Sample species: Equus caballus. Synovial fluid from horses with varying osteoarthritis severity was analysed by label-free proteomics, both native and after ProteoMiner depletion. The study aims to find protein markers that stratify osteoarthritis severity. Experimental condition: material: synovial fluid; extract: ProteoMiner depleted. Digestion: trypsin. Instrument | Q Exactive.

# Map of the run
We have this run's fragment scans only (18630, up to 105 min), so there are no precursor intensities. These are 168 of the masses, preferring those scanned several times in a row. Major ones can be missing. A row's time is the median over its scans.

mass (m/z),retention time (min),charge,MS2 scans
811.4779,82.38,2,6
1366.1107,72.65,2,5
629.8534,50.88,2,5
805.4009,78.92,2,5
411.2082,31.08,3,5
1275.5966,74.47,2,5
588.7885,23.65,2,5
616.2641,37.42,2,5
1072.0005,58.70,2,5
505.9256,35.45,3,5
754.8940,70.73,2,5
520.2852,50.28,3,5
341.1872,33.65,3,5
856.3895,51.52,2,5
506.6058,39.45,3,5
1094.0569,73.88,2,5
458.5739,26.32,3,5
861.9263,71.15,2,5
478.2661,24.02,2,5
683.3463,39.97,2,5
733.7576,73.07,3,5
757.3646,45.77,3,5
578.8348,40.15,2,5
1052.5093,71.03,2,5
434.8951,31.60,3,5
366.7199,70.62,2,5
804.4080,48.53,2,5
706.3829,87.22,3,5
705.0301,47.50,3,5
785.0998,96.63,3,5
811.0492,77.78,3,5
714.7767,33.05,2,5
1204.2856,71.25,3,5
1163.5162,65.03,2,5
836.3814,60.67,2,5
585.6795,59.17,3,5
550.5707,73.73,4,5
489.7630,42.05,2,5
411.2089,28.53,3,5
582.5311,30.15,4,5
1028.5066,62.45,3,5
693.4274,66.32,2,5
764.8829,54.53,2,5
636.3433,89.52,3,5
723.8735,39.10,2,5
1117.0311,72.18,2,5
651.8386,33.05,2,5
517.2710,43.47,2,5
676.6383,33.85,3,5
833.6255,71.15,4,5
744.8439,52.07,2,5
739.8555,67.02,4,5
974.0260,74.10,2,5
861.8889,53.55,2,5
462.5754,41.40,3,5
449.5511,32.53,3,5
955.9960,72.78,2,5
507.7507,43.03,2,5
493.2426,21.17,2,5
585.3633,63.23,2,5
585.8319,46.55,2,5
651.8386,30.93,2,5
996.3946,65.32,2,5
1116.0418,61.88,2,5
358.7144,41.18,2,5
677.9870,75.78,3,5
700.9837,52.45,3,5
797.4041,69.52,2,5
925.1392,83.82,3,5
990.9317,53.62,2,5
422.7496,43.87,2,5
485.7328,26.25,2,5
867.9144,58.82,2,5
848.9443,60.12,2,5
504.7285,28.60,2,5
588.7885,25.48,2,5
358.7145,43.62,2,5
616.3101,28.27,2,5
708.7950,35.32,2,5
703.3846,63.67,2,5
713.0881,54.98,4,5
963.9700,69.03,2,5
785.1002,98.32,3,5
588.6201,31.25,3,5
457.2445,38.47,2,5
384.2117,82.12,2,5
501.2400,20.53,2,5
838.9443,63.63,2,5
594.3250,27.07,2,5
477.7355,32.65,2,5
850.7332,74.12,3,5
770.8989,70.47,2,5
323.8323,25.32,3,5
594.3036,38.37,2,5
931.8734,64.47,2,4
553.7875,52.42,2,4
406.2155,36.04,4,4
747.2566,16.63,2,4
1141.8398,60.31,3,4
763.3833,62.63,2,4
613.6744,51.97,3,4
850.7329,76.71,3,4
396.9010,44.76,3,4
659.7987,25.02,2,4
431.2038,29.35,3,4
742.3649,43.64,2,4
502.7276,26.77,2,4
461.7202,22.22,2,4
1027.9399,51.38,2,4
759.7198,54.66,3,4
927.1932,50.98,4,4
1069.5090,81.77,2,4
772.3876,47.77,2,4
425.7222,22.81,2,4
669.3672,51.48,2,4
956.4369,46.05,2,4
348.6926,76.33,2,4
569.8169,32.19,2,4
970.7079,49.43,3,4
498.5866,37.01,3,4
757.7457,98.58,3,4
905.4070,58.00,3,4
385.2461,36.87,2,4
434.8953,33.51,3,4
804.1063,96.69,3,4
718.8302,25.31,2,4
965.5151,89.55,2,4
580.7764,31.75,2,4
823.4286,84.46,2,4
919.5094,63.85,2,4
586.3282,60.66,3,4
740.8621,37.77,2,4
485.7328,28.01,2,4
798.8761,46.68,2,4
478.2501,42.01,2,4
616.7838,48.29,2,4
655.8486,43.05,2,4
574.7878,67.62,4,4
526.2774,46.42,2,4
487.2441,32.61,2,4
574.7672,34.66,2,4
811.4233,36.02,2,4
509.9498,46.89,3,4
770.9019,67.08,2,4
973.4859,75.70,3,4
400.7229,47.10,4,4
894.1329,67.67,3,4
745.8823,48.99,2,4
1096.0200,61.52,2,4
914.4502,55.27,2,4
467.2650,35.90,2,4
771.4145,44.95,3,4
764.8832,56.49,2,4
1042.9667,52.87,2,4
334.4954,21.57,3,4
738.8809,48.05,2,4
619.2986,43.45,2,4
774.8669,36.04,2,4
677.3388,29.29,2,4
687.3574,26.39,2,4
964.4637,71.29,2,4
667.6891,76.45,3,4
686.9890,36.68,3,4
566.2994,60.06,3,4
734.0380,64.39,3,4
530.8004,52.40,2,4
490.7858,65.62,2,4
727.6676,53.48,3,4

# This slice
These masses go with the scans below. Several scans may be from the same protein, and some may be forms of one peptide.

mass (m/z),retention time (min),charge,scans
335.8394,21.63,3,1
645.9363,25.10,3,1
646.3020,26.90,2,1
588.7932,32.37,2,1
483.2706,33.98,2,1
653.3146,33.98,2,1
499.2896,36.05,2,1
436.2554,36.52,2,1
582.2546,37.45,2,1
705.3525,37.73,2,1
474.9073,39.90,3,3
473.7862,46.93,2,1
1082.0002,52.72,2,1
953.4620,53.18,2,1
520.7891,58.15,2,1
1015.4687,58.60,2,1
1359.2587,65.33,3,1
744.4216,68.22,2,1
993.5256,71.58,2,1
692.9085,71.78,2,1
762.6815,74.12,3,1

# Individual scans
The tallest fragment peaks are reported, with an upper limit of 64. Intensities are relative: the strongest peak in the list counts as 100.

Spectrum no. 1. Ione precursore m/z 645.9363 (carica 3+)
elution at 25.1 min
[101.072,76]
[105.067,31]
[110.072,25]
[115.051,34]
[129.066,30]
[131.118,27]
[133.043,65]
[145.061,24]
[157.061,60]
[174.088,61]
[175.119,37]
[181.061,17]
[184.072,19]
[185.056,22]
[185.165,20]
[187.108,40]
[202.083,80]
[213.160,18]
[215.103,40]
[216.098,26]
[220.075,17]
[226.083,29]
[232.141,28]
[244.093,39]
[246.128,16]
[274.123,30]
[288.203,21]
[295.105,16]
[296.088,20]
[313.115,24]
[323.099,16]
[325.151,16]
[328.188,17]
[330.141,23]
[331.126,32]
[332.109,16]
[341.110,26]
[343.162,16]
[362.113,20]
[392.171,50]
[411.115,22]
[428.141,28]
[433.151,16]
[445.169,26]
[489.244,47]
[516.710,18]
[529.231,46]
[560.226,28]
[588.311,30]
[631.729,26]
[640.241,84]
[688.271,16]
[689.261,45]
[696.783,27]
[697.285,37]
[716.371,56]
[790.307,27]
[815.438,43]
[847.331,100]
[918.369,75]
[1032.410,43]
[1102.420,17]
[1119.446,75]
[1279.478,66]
Rank 1: NSQDVIC[Carbamidomethyl]SNAGTC[Carbamidomethyl]HC[Carbamidomethyl]GR
Match confidence: confident
Source protein: Integrin beta-like protein 1 (ITGBL1, A0A9L0SZM1)
Fragment matches:
y1 175.119
y2 232.141
y3 392.171
y4 529.231
y5 689.261
y6 790.307
y7 847.331
y8 918.369
y9 1032.410
y9(2+) 516.710
y10 1119.446
y10(2+) 560.226
y11 1279.478
y11(2+) 640.241
y12(2+) 696.783
b2 202.083
b3 330.141
b4 445.169
y10-NH3 1102.420
y11-NH3(2+) 631.729
y12-NH3(2+) 688.271
b2-H2O 184.072
b2-NH3 185.056
b3-NH3 313.115
b4-NH3 428.141
a2 174.088
internal AG 129.066
internal VI-CO 185.165
internal DV-CO 187.108
internal VI 213.160
internal DV 215.103
internal SQ 216.098
internal QD 244.093
internal IC[Carbamidomethyl]-CO 246.128
internal IC[Carbamidomethyl] 274.123
internal DVI 328.188
internal SQD 331.126
internal QDV 343.162
internal C[Carbamidomethyl]SN 362.113
internal C[Carbamidomethyl]SNA 433.151
immonium Q 101.072
immonium H 110.072
immonium C(cam) 133.043
y12(2+) isotope 697.285
Likely also present: SGSDEVQVGQER, 2+, precursor 645.80. Ions: b2 145.061, y4 489.244, y5 588.311, y6 716.371, y7 815.438

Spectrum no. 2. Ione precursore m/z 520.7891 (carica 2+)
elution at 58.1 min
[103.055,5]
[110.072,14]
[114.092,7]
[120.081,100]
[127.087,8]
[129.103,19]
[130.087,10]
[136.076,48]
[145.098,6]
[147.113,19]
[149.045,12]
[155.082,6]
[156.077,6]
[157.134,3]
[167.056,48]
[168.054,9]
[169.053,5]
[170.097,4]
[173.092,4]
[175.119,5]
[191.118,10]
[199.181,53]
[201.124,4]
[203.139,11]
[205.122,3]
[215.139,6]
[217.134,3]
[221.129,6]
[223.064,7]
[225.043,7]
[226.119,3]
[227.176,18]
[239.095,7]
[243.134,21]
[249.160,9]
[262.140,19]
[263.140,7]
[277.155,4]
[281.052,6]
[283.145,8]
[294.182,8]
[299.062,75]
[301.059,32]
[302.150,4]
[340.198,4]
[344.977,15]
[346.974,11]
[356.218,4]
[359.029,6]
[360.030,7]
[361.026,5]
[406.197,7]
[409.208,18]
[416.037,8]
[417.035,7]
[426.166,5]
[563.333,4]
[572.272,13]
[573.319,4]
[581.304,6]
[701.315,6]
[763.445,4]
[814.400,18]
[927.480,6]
Rank 1: ILLEYFDK
Match confidence: confident
Source protein: Apolipoprotein B (APOB, A0A3Q2HRX3)
Fragment matches:
y1 147.113
y2 262.140
y3 409.208
y4 572.272
y5 701.315
y6 814.400
y7 927.480
b2 227.176
y1-H2O 129.103
y1-NH3 130.087
a2 199.181
internal LLE 356.218
internal LEY 406.197
internal YFD 426.166
immonium F 120.081
immonium Y 136.076

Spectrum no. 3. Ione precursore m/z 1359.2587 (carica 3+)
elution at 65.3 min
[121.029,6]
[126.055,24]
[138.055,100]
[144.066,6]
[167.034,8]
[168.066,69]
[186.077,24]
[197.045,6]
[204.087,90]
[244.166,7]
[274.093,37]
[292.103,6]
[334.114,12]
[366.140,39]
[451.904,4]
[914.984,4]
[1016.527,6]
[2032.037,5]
Rank 1: no peptide assigned

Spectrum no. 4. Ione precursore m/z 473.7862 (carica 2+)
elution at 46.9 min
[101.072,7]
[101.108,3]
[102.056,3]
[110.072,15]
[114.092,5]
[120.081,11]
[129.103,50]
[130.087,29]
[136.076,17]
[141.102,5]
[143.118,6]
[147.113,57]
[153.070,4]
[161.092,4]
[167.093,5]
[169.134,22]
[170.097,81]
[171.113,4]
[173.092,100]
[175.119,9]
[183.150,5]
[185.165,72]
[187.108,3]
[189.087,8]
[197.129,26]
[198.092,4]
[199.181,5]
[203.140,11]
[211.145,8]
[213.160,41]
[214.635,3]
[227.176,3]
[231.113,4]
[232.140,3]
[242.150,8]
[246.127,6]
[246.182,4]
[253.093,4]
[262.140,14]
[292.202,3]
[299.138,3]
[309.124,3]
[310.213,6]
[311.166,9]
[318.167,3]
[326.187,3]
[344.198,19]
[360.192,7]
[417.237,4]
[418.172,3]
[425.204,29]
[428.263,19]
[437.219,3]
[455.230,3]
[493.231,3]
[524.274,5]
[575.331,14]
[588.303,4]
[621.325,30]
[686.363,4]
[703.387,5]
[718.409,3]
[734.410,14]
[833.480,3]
Rank 1: IVLPVYDK
Match confidence: confident
Source protein: Apolipoprotein B (APOB, A0A3Q2HRX3)
Fragment matches:
y1 147.113
y2 262.140
y3 425.204
y4 524.274
y5 621.325
y5(2+) 311.166
y6 734.410
y7 833.480
b2 213.160
y1-H2O 129.103
y1-NH3 130.087
a2 185.165
internal VLP 310.213
internal PVY 360.192
immonium K 101.108
immonium Y 136.076

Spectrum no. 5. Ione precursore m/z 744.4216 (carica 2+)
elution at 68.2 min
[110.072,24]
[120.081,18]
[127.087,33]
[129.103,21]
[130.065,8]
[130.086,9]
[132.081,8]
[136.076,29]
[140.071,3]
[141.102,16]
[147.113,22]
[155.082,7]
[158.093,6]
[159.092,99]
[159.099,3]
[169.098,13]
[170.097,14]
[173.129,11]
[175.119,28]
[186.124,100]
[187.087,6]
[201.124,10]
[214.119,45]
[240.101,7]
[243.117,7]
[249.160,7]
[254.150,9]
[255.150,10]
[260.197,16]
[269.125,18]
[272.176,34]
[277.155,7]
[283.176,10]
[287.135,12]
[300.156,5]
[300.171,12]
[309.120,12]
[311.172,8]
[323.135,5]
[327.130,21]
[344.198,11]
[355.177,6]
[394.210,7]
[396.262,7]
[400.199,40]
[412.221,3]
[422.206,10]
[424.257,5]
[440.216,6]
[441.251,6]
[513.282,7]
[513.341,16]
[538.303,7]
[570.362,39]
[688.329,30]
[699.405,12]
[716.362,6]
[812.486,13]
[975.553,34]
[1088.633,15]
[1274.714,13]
Rank 1: NVWIYLEGPGVIK
Match confidence: confident
Source protein: Coagulation factor XIII A chain (F13A1, F6UZI2)
Fragment matches:
y1 147.113
y2 260.197
y5 513.341
y6 570.362
y7 699.405
y8 812.486
y9 975.553
y10 1088.633
y11 1274.714
b2 214.119
b3 400.199
b4 513.282
y1-H2O 129.103
y1-NH3 130.086
a2 186.124
internal GP-CO 127.087
internal GP 155.082
internal IY-CO 249.160
internal PGV 254.150
internal WI-CO 272.176
internal IY 277.155
internal LEG 300.156
internal WI 300.171
internal GPGV 311.172
immonium Y 136.076
immonium W 159.092

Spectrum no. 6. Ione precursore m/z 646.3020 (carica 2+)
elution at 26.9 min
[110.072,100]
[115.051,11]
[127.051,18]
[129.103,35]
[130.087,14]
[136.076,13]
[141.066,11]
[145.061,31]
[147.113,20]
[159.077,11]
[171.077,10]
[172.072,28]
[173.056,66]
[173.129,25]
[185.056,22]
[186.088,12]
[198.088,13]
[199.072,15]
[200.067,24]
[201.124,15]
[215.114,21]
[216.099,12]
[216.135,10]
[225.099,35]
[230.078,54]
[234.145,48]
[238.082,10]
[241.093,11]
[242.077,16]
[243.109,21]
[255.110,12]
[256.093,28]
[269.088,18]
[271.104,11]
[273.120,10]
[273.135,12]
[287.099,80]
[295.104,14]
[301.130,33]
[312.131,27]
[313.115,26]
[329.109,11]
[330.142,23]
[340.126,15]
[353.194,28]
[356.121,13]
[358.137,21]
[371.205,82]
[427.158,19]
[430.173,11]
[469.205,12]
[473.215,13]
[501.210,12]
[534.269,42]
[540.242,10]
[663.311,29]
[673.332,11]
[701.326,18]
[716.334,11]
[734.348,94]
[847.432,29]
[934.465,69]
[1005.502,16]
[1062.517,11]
Rank 1: DGGGASLAEYHSK
Match confidence: confident
Source protein: Apolipoprotein A-I (APOA1, A0A9L0RR06)
Fragment matches:
y1 147.113
y2 234.145
y3 371.205
y4 534.269
y5 663.311
y6 734.348
y7 847.432
y8 934.465
y9 1005.502
y10 1062.517
b2 173.056
b3 230.078
b4 287.099
b5 358.137
y1-H2O 129.103
y1-NH3 130.087
y2-H2O 216.135
y3-H2O 353.194
y6-H2O 716.334
b4-H2O 269.088
b5-H2O 340.126
b6-H2O 427.158
b7-H2O 540.242
a2 145.061
a5 330.142
internal GG 115.051
internal AS-H2O 141.066
internal AS 159.077
internal GGG 172.072
internal SL-CO 173.129
internal GGA 186.088
internal GAS-H2O 198.088
internal SL 201.124
internal GAS 216.099
internal HS 225.099
internal GGGA 243.109
internal GGAS 273.120
internal YH-CO 273.135
internal YH 301.130
internal EYH 430.173
internal AEYH 501.210
immonium H 110.072
immonium Y 136.076

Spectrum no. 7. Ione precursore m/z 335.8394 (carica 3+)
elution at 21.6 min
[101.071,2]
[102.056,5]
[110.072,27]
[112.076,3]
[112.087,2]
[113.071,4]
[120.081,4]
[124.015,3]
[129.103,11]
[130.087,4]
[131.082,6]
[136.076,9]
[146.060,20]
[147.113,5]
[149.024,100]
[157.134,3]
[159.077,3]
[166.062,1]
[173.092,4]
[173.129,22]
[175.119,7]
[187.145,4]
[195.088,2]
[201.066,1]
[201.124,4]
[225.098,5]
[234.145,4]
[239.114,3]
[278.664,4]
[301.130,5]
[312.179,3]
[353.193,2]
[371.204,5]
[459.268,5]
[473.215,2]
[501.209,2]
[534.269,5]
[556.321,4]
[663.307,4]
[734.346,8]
Compared with scan 6, this peptide measures about 286.09 Da lighter. Shared peaks include that scan's y1, y2, y3, y4, y5 and y6.
Rank 1: ASLAEYHSK
Match confidence: confident
Source protein: Apolipoprotein A-I (APOA1, A0A9L0RR06)
Fragment matches:
y1 147.113
y2 234.145
y3 371.204
y4 534.269
y5 663.307
y6 734.346
b2 159.077
y1-H2O 129.103
y1-NH3 130.087
y3-H2O 353.193
a2 131.082
internal AEYH 501.209
immonium E 102.056
immonium H 110.072
immonium Y 136.076

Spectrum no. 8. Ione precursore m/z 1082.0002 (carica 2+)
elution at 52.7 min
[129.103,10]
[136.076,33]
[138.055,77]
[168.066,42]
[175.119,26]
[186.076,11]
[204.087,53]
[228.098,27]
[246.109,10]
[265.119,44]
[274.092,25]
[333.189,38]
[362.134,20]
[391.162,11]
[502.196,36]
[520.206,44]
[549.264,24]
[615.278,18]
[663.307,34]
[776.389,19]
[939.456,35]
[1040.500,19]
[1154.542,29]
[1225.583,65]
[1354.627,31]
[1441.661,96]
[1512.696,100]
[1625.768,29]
Rank 1: EYSGTIASEANTYLNSEGTR
Match confidence: confident
Source protein: Apolipoprotein B (APOB, A0A3Q2HRX3)
Fragment matches:
y1 175.119
y3 333.189
y5 549.264
y6 663.307
y7 776.389
y8 939.456
y9 1040.500
y10 1154.542
y11 1225.583
y12 1354.627
y13 1441.661
y14 1512.696
y15 1625.768
b3-H2O 362.134
b5-H2O 520.206
a2 265.119
internal SGT-H2O 228.098
internal SGT 246.109
immonium Y 136.076

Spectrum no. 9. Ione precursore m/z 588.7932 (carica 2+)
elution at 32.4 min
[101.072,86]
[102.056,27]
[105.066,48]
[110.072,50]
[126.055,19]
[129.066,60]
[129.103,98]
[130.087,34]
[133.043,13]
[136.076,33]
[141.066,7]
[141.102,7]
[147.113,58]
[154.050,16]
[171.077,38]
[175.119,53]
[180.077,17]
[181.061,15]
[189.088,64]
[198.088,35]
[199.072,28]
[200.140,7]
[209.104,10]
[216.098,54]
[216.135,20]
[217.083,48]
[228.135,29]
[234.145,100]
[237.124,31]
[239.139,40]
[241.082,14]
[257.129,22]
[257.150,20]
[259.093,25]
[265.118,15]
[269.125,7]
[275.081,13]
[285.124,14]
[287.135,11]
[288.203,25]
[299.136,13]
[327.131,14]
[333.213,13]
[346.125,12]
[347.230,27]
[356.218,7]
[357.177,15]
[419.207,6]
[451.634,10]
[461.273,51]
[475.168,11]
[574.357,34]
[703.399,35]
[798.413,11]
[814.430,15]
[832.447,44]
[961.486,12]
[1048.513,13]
Rank 1: GASEEEINLSK
Match confidence: confident
Source protein: Carboxylic ester hydrolase (LOC100050685, A0A9L0SFT5)
Fragment matches:
y1 147.113
y2 234.145
y3 347.230
y4 461.273
y5 574.357
y6 703.399
y7 832.447
y8 961.486
y9 1048.513
b2 129.066
b3 216.098
y1-H2O 129.103
y1-NH3 130.087
y2-H2O 216.135
y7-H2O 814.430
b3-H2O 198.088
b4-H2O 327.131
a2 101.072
internal SE-CO 189.088
internal SE-H2O 199.072
internal IN-CO 200.140
internal SE 217.083
internal IN 228.135
internal EE-H2O 241.082
internal EE 259.093
internal SEE 346.125
internal EIN 357.177
internal SEEE 475.168
immonium E 102.056

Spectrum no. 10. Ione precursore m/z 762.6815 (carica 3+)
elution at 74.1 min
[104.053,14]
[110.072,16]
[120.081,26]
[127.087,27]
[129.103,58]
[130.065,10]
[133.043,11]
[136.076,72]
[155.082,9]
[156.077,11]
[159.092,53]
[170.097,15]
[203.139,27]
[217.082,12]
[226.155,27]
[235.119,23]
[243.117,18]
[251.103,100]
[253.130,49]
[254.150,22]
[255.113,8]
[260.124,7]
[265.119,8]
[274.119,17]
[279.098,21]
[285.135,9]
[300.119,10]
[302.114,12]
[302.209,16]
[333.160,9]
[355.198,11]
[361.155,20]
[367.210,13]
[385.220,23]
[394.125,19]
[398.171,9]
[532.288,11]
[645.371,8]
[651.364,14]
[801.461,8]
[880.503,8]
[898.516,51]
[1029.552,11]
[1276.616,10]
Rank 1: DYDWTSELC[Carbamidomethyl]SMPGVIFHTK
Match confidence: confident
Source protein: C-C motif chemokine (F6RLX6)
Fragment matches:
y3 385.220
y4 532.288
y5 645.371
y7 801.461
y8 898.516
y9 1029.552
y11 1276.616
b2 279.098
b3 394.125
y1-H2O 129.103
y3-H2O 367.210
y8-H2O 880.503
a2 251.103
internal PG-CO 127.087
internal PG 155.082
internal SE 217.082
internal PGV 254.150
internal DW-CO 274.119
internal FH 285.135
internal DW 302.114
internal LC[Carbamidomethyl]S 361.155
internal PGVIFH 651.364
immonium M 104.053
immonium H 110.072
immonium F 120.081
immonium C(cam) 133.043
immonium Y 136.076
immonium W 159.092

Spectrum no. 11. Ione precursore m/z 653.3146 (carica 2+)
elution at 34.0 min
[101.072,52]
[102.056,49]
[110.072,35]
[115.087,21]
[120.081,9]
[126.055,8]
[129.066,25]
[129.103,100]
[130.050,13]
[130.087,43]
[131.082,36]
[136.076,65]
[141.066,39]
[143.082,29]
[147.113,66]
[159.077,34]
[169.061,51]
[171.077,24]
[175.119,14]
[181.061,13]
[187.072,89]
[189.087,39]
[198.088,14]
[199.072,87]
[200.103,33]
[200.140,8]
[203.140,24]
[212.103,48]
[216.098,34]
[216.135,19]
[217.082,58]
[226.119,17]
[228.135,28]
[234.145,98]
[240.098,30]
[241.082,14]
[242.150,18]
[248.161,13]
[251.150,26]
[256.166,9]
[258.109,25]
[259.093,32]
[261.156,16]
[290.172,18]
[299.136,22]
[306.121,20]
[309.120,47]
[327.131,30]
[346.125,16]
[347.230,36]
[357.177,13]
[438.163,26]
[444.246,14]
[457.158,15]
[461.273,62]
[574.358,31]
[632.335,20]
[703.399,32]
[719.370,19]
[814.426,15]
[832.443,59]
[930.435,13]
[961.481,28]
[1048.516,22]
Compared with scan 9, this peptide measures about 129.04 Da heavier. Shared peaks include that scan's y2, y3, y4, y5, y6, y7, y8 and y9. Moved by the same mass: scan 9's b2 to 258.109 (b3 here).
Rank 1: EGASEEEINLSK
Match confidence: confident
Source protein: Carboxylic ester hydrolase (LOC100050685, A0A9L0SFT5)
Fragment matches:
y1 147.113
y2 234.145
y3 347.230
y4 461.273
y5 574.358
y6 703.399
y7 832.443
y8 961.481
y9 1048.516
b2 187.072
b3 258.109
y1-H2O 129.103
y1-NH3 130.087
y2-H2O 216.135
y4-NH3 444.246
y7-H2O 814.426
b2-H2O 169.061
b3-H2O 240.098
b4-H2O 327.131
a1 102.056
a2 159.077
internal GA-CO 101.072
internal GA 129.066
internal SE-CO 189.087
internal GAS-H2O 198.088
internal SE-H2O 199.072
internal IN-CO 200.140
internal GAS 216.098
internal SE 217.082
internal IN 228.135
internal EE-H2O 241.082
internal EE 259.093
internal SEE 346.125
internal EIN 357.177

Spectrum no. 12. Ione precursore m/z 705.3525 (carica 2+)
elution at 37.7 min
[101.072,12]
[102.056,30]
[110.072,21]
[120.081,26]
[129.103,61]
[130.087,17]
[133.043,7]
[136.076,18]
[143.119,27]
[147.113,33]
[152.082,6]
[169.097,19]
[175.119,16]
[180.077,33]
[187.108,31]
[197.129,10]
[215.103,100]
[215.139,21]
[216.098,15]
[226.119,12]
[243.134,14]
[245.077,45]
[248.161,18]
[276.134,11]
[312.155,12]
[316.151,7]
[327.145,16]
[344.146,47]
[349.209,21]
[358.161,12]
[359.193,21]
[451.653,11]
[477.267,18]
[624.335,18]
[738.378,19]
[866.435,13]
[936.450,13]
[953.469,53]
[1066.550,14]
Rank 1: VDELSQNFQTTK
Match confidence: confident
Source protein: Niban apoptosis regulator 1 (NIBAN1, A0A9L0THA7)
Fragment matches:
y1 147.113
y2 248.161
y3 349.209
y4 477.267
y5 624.335
y6 738.378
y7 866.435
y8 953.469
y9 1066.550
b2 215.103
b3 344.146
y1-H2O 129.103
y1-NH3 130.087
y8-NH3 936.450
a2 187.108
a3 316.151
internal EL-CO 215.139
internal SQ 216.098
internal EL 243.134
internal DE 245.077
internal FQ 276.134
internal DEL 358.161
immonium Q 101.072
immonium E 102.056
immonium F 120.081

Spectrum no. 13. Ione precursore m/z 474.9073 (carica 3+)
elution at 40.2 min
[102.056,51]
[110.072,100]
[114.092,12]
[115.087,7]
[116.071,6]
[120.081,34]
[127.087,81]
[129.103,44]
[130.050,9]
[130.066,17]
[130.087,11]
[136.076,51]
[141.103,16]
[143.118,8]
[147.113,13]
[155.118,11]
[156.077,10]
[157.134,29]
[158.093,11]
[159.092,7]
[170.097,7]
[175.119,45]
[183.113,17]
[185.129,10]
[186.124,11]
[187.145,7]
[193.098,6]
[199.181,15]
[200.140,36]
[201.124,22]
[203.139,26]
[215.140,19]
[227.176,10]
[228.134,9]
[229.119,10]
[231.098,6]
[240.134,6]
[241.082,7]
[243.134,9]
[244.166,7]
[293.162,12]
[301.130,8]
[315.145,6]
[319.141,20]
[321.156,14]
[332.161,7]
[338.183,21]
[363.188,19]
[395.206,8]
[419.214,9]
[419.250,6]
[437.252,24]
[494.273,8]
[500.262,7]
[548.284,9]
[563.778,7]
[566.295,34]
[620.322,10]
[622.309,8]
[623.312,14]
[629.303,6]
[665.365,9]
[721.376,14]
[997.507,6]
Rank 1: [Carbamidomethyl]-KWQEEVEVYR
Match confidence: leaning
Source protein: Apolipoprotein A-I (APOA1, A0A9L0RR06), if the peptide is right
Fragment matches:
y1 175.119
y2 338.183
y3 437.252
y4 566.295
y5 665.365
b1 186.124
b3 500.262
b4 629.303
y1-NH3 158.093
y2-NH3 321.156
y4-H2O 548.284
immonium E 102.056
immonium Y 136.076
immonium W 159.092

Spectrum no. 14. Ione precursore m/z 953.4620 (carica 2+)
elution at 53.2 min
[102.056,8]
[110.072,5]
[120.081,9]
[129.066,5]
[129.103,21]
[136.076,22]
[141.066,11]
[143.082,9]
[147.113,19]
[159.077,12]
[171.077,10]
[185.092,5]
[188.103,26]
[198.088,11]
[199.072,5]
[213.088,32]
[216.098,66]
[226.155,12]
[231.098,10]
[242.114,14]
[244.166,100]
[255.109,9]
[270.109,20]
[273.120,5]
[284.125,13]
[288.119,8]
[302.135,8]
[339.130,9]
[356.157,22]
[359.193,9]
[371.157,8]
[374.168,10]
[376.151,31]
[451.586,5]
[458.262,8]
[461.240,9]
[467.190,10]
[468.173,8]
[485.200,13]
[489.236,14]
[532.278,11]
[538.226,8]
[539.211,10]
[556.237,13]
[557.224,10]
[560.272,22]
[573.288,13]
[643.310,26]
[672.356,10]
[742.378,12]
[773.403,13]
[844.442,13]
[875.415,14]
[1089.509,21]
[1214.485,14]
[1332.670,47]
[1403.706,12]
Rank 1: NTGTEAPDYLATVDVDPK
Match confidence: confident
Source protein: Methanethiol oxidase (SELENBP1, F7CI32)
Fragment matches:
y1 147.113
y2 244.166
y3 359.193
y4 458.262
y5 573.288
y6 672.356
y7 773.403
y8 844.442
y12 1332.670
y13 1403.706
b2 216.098
b3 273.120
b4 374.168
y1-H2O 129.103
y2-H2O 226.155
b2-H2O 198.088
b2-NH3 199.072
b3-H2O 255.109
b4-H2O 356.157
b5-H2O 485.200
b6-H2O 556.237
b6-NH3 557.224
a2 188.103
internal TG-H2O 141.066
internal TG 159.077
internal PD-CO 185.092
internal PD 213.088
internal TE 231.098
internal GTE-H2O 270.109
internal APD 284.125
internal GTE 288.119
internal TEA 302.135
internal PDY 376.151
internal PDYL 489.236
internal PDYLA 560.272
immonium E 102.056
immonium Y 136.076

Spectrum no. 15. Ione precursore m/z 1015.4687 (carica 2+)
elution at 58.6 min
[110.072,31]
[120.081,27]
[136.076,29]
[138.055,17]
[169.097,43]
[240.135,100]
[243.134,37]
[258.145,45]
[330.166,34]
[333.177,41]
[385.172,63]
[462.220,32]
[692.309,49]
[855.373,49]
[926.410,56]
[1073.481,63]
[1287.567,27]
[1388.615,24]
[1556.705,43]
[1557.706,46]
Rank 1: GSLESPATDVFAYTEEGEK
Match confidence: confident
Source protein: Proteasome 26S subunit, non-ATPase 12 (PSMD12, F6PY78)
Fragment matches:
y3 333.177
y4 462.220
y6 692.309
y7 855.373
y8 926.410
y9 1073.481
y11 1287.567
y12 1388.615
y14 1556.705
b3 258.145
b3-H2O 240.135
internal PA 169.097
internal LE 243.134
internal SLE 330.166
internal ESPA 385.172
immonium F 120.081
immonium Y 136.076
y14 isotope 1557.706

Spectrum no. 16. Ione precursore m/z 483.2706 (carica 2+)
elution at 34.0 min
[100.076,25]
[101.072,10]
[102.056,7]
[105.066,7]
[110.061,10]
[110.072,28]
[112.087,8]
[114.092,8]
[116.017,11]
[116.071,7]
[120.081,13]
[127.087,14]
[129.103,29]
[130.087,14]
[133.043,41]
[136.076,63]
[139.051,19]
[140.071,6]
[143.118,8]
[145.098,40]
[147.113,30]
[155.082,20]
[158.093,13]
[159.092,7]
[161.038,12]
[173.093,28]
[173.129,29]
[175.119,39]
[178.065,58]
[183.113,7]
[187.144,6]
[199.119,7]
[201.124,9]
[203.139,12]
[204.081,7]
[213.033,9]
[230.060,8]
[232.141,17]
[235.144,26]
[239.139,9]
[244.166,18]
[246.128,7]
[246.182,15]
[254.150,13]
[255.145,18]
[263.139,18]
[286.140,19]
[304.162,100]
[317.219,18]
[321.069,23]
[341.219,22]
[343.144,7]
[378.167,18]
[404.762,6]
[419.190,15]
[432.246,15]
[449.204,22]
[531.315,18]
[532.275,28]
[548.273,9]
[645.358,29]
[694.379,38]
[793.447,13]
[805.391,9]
Rank 1: ATVYVDAVK
Match confidence: confident
Source protein: Apolipoprotein A-I (APOA1, A0A9L0RR06)
Fragment matches:
y1 147.113
y2 246.182
y3 317.219
y4 432.246
y5 531.315
y6 694.379
y7 793.447
b2 173.093
y1-H2O 129.103
y1-NH3 130.087
b2-H2O 155.082
b3-H2O 254.150
a2 145.098
a3 244.166
internal VDA 286.140
internal YVD 378.167
internal YVDA 449.204
immonium Y 136.076

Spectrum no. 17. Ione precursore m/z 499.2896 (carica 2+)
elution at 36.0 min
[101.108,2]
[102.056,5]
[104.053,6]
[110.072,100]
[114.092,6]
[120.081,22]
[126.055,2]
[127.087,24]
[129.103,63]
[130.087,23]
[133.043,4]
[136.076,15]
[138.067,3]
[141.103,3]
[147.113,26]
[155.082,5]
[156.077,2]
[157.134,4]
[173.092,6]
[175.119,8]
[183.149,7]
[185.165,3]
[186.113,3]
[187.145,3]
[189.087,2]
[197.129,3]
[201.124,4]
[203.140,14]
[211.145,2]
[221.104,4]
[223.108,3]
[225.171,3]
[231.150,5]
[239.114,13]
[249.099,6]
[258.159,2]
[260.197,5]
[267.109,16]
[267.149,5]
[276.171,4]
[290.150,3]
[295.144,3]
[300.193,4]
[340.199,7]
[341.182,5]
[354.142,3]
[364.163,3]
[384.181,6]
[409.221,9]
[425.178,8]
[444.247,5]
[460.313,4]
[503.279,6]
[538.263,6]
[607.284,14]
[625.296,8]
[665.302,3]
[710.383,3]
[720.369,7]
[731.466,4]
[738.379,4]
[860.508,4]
Rank 1: HESAISLIK
Match confidence: confident
Source protein: Apolipoprotein B (APOB, A0A3Q2HRX3)
Fragment matches:
y1 147.113
y2 260.197
y4 460.313
y7 731.466
y8 860.508
b2 267.109
b3 354.142
b4 425.178
b5 538.263
b6 625.296
b7 738.379
y1-H2O 129.103
y1-NH3 130.087
b2-H2O 249.099
b6-H2O 607.284
b7-H2O 720.369
a2 239.114
a7 710.383
internal IS 201.124
immonium K 101.108
immonium E 102.056
immonium H 110.072

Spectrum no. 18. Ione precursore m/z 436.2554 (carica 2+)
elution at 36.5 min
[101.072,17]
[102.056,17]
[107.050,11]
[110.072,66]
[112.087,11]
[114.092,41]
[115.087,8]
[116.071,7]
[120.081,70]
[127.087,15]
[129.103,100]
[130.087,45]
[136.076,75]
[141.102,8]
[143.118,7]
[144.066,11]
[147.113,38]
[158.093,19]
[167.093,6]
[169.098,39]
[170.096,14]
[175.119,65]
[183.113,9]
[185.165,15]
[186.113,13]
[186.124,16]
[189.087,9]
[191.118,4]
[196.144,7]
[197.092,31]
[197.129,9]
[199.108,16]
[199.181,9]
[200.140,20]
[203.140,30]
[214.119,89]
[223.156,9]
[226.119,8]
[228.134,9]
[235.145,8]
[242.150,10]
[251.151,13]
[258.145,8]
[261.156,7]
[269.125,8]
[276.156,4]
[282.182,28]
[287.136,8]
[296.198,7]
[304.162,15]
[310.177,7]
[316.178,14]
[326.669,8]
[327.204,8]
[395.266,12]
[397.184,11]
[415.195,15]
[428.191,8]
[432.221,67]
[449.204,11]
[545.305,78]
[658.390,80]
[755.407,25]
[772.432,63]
Rank 1: VNLLQER
Match confidence: confident
Source protein: Niban apoptosis regulator 1 (NIBAN1, A0A9L0THA7)
Fragment matches:
y1 175.119
y2 304.162
y3 432.221
y4 545.305
y5 658.390
y6 772.432
b2 214.119
b3 327.204
y1-NH3 158.093
y2-NH3 287.136
y3-NH3 415.195
y6-NH3 755.407
b2-NH3 197.092
b3-NH3 310.177
a2 186.124
immonium Q 101.072
immonium E 102.056
immonium R-NH3 112.087

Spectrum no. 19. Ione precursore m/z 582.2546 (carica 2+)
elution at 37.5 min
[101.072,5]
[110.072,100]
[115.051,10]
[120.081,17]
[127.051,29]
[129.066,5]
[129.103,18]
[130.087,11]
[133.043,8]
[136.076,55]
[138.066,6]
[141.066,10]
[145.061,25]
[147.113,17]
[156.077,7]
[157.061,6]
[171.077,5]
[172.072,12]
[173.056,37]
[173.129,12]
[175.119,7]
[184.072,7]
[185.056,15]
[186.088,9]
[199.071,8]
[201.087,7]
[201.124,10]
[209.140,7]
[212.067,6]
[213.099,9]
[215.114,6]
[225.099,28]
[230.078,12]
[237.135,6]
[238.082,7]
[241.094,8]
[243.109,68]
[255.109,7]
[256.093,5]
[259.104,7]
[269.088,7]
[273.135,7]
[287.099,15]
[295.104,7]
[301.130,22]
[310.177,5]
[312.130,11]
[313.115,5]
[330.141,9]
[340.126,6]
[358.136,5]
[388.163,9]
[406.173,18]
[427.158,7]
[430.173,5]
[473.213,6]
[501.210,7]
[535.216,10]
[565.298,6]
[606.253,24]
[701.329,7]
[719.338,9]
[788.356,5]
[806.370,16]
Compared with scan 6, the neutral mass is about 128.09 Da lighter. The peaks in common include that scan's b2, b3, b4 and b5. Shifted by that mass: that scan's y3 to 243.109 (y2 here), y4 to 406.173 (y3 here), y5 to 535.216 (y4 here), y6 to 606.253 (y5 here), y7 to 719.338 (y6 here).
Rank 1: DGGGASLAEYHS
Match confidence: confident
Source protein: Apolipoprotein A-I (APOA1, A0A9L0RR06)
Fragment matches:
y2 243.109
y3 406.173
y4 535.216
y5 606.253
y6 719.338
y7 806.370
b2 173.056
b3 230.078
b4 287.099
b5 358.136
y2-H2O 225.099
y3-H2O 388.163
y6-H2O 701.329
y7-H2O 788.356
b3-H2O 212.067
b4-H2O 269.088
b5-H2O 340.126
b6-H2O 427.158
a2 145.061
a4 259.104
a5 330.141
internal GA-CO 101.072
internal GG 115.051
internal GA 129.066
internal GGG 172.072
internal SL-CO 173.129
internal GGA 186.088
internal AE 201.087
internal SL 201.124
internal YH-CO 273.135
internal YH 301.130
internal EYH 430.173
internal AEYH 501.210
immonium H 110.072
immonium Y 136.076

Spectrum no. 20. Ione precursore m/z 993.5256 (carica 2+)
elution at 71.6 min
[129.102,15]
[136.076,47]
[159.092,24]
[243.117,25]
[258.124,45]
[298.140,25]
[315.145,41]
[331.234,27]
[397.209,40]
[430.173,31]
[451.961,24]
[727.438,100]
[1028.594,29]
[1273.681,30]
Rank 1: AWGADVINMTTVPEAVLAK
Match confidence: fairly confident
Source protein: S-methyl-5'-thioadenosine phosphorylase (LOC100065392, A0A3Q2KL85)
Fragment matches:
y3 331.234
y7 727.438
y10 1028.594
y12 1273.681
b2 258.124
b3 315.145
y1-H2O 129.102
internal PEA 298.140
internal VPEA 397.209
internal WGAD 430.173
immonium W 159.092

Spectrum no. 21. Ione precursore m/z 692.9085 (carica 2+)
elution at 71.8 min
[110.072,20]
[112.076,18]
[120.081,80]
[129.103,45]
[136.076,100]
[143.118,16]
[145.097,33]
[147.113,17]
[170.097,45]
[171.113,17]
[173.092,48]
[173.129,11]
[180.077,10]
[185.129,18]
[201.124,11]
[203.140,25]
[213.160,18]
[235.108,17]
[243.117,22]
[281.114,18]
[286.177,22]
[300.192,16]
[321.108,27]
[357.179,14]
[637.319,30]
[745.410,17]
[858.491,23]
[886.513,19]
Rank 1: TAIAGIIDQIIEK
Match confidence: fairly confident
Source protein: Apolipoprotein B (APOB, A0A3Q2HRX3)
Fragment matches:
y1 147.113
y6 745.410
y7 858.491
b2 173.092
b3 286.177
y1-H2O 129.103
a2 145.097
internal IDQ 357.179

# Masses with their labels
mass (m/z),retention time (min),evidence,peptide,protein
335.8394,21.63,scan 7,ASLAEYHSK,APOA1
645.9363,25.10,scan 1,NSQDVIC[Carbamidomethyl]SNAGTC[Carbamidomethyl]HC[Carbamidomethyl]GR,ITGBL1
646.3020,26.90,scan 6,DGGGASLAEYHSK,APOA1
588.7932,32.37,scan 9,GASEEEINLSK,Carboxylic ester hydrolase (A0A9L0SFT5)
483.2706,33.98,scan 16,ATVYVDAVK,APOA1
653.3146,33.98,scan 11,EGASEEEINLSK,Carboxylic ester hydrolase (A0A9L0SFT5)
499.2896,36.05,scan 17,HESAISLIK,APOB
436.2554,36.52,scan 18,VNLLQER,NIBAN1
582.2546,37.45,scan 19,DGGGASLAEYHS,APOA1
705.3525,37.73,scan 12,VDELSQNFQTTK,NIBAN1
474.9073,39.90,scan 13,[Carbamidomethyl]-KWQEEVEVYR (uncertain),"APOA1, if the peptide is right"
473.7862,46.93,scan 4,IVLPVYDK,APOB
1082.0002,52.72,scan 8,EYSGTIASEANTYLNSEGTR,APOB
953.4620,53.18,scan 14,NTGTEAPDYLATVDVDPK,SELENBP1
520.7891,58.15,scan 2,ILLEYFDK,APOB
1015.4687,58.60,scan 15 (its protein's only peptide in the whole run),GSLESPATDVFAYTEEGEK,PSMD12 (rests on one peptide)
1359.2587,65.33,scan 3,no label,-
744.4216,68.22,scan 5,NVWIYLEGPGVIK,F13A1
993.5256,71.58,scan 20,AWGADVINMTTVPEAVLAK,S-methyl-5'-thioadenosine phosphorylase (A0A3Q2KL85)
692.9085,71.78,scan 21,TAIAGIIDQIIEK,APOB
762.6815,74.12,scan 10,DYDWTSELC[Carbamidomethyl]SMPGVIFHTK,C-C motif chemokine (F6RLX6)

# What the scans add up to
- Scans 2, 4, 8, 17 and 21: 5 peptides of Apolipoprotein B (APOB, A0A3Q2HRX3). These scans cover residues 2070-2077, 2190-2202, 3402-3410, 3500-3519 and 3667-3674 of its 4562 residues.
- Scans 6, 7, 16 and 19: 4 peptides of Apolipoprotein A-I (APOA1, A0A9L0RR06). These scans cover residues 38-46 and 191-203 of its 251 residues. Scan 13 may belong here too.
- Scans 9 and 11: 2 peptides of Carboxylic ester hydrolase (LOC100050685, A0A9L0SFT5). These scans cover residues 469-480 of its 550 residues.
- Scans 12 and 18: 2 peptides of Niban apoptosis regulator 1 (NIBAN1, A0A9L0THA7). These scans cover residues 373-384 and 413-419 of its 937 residues.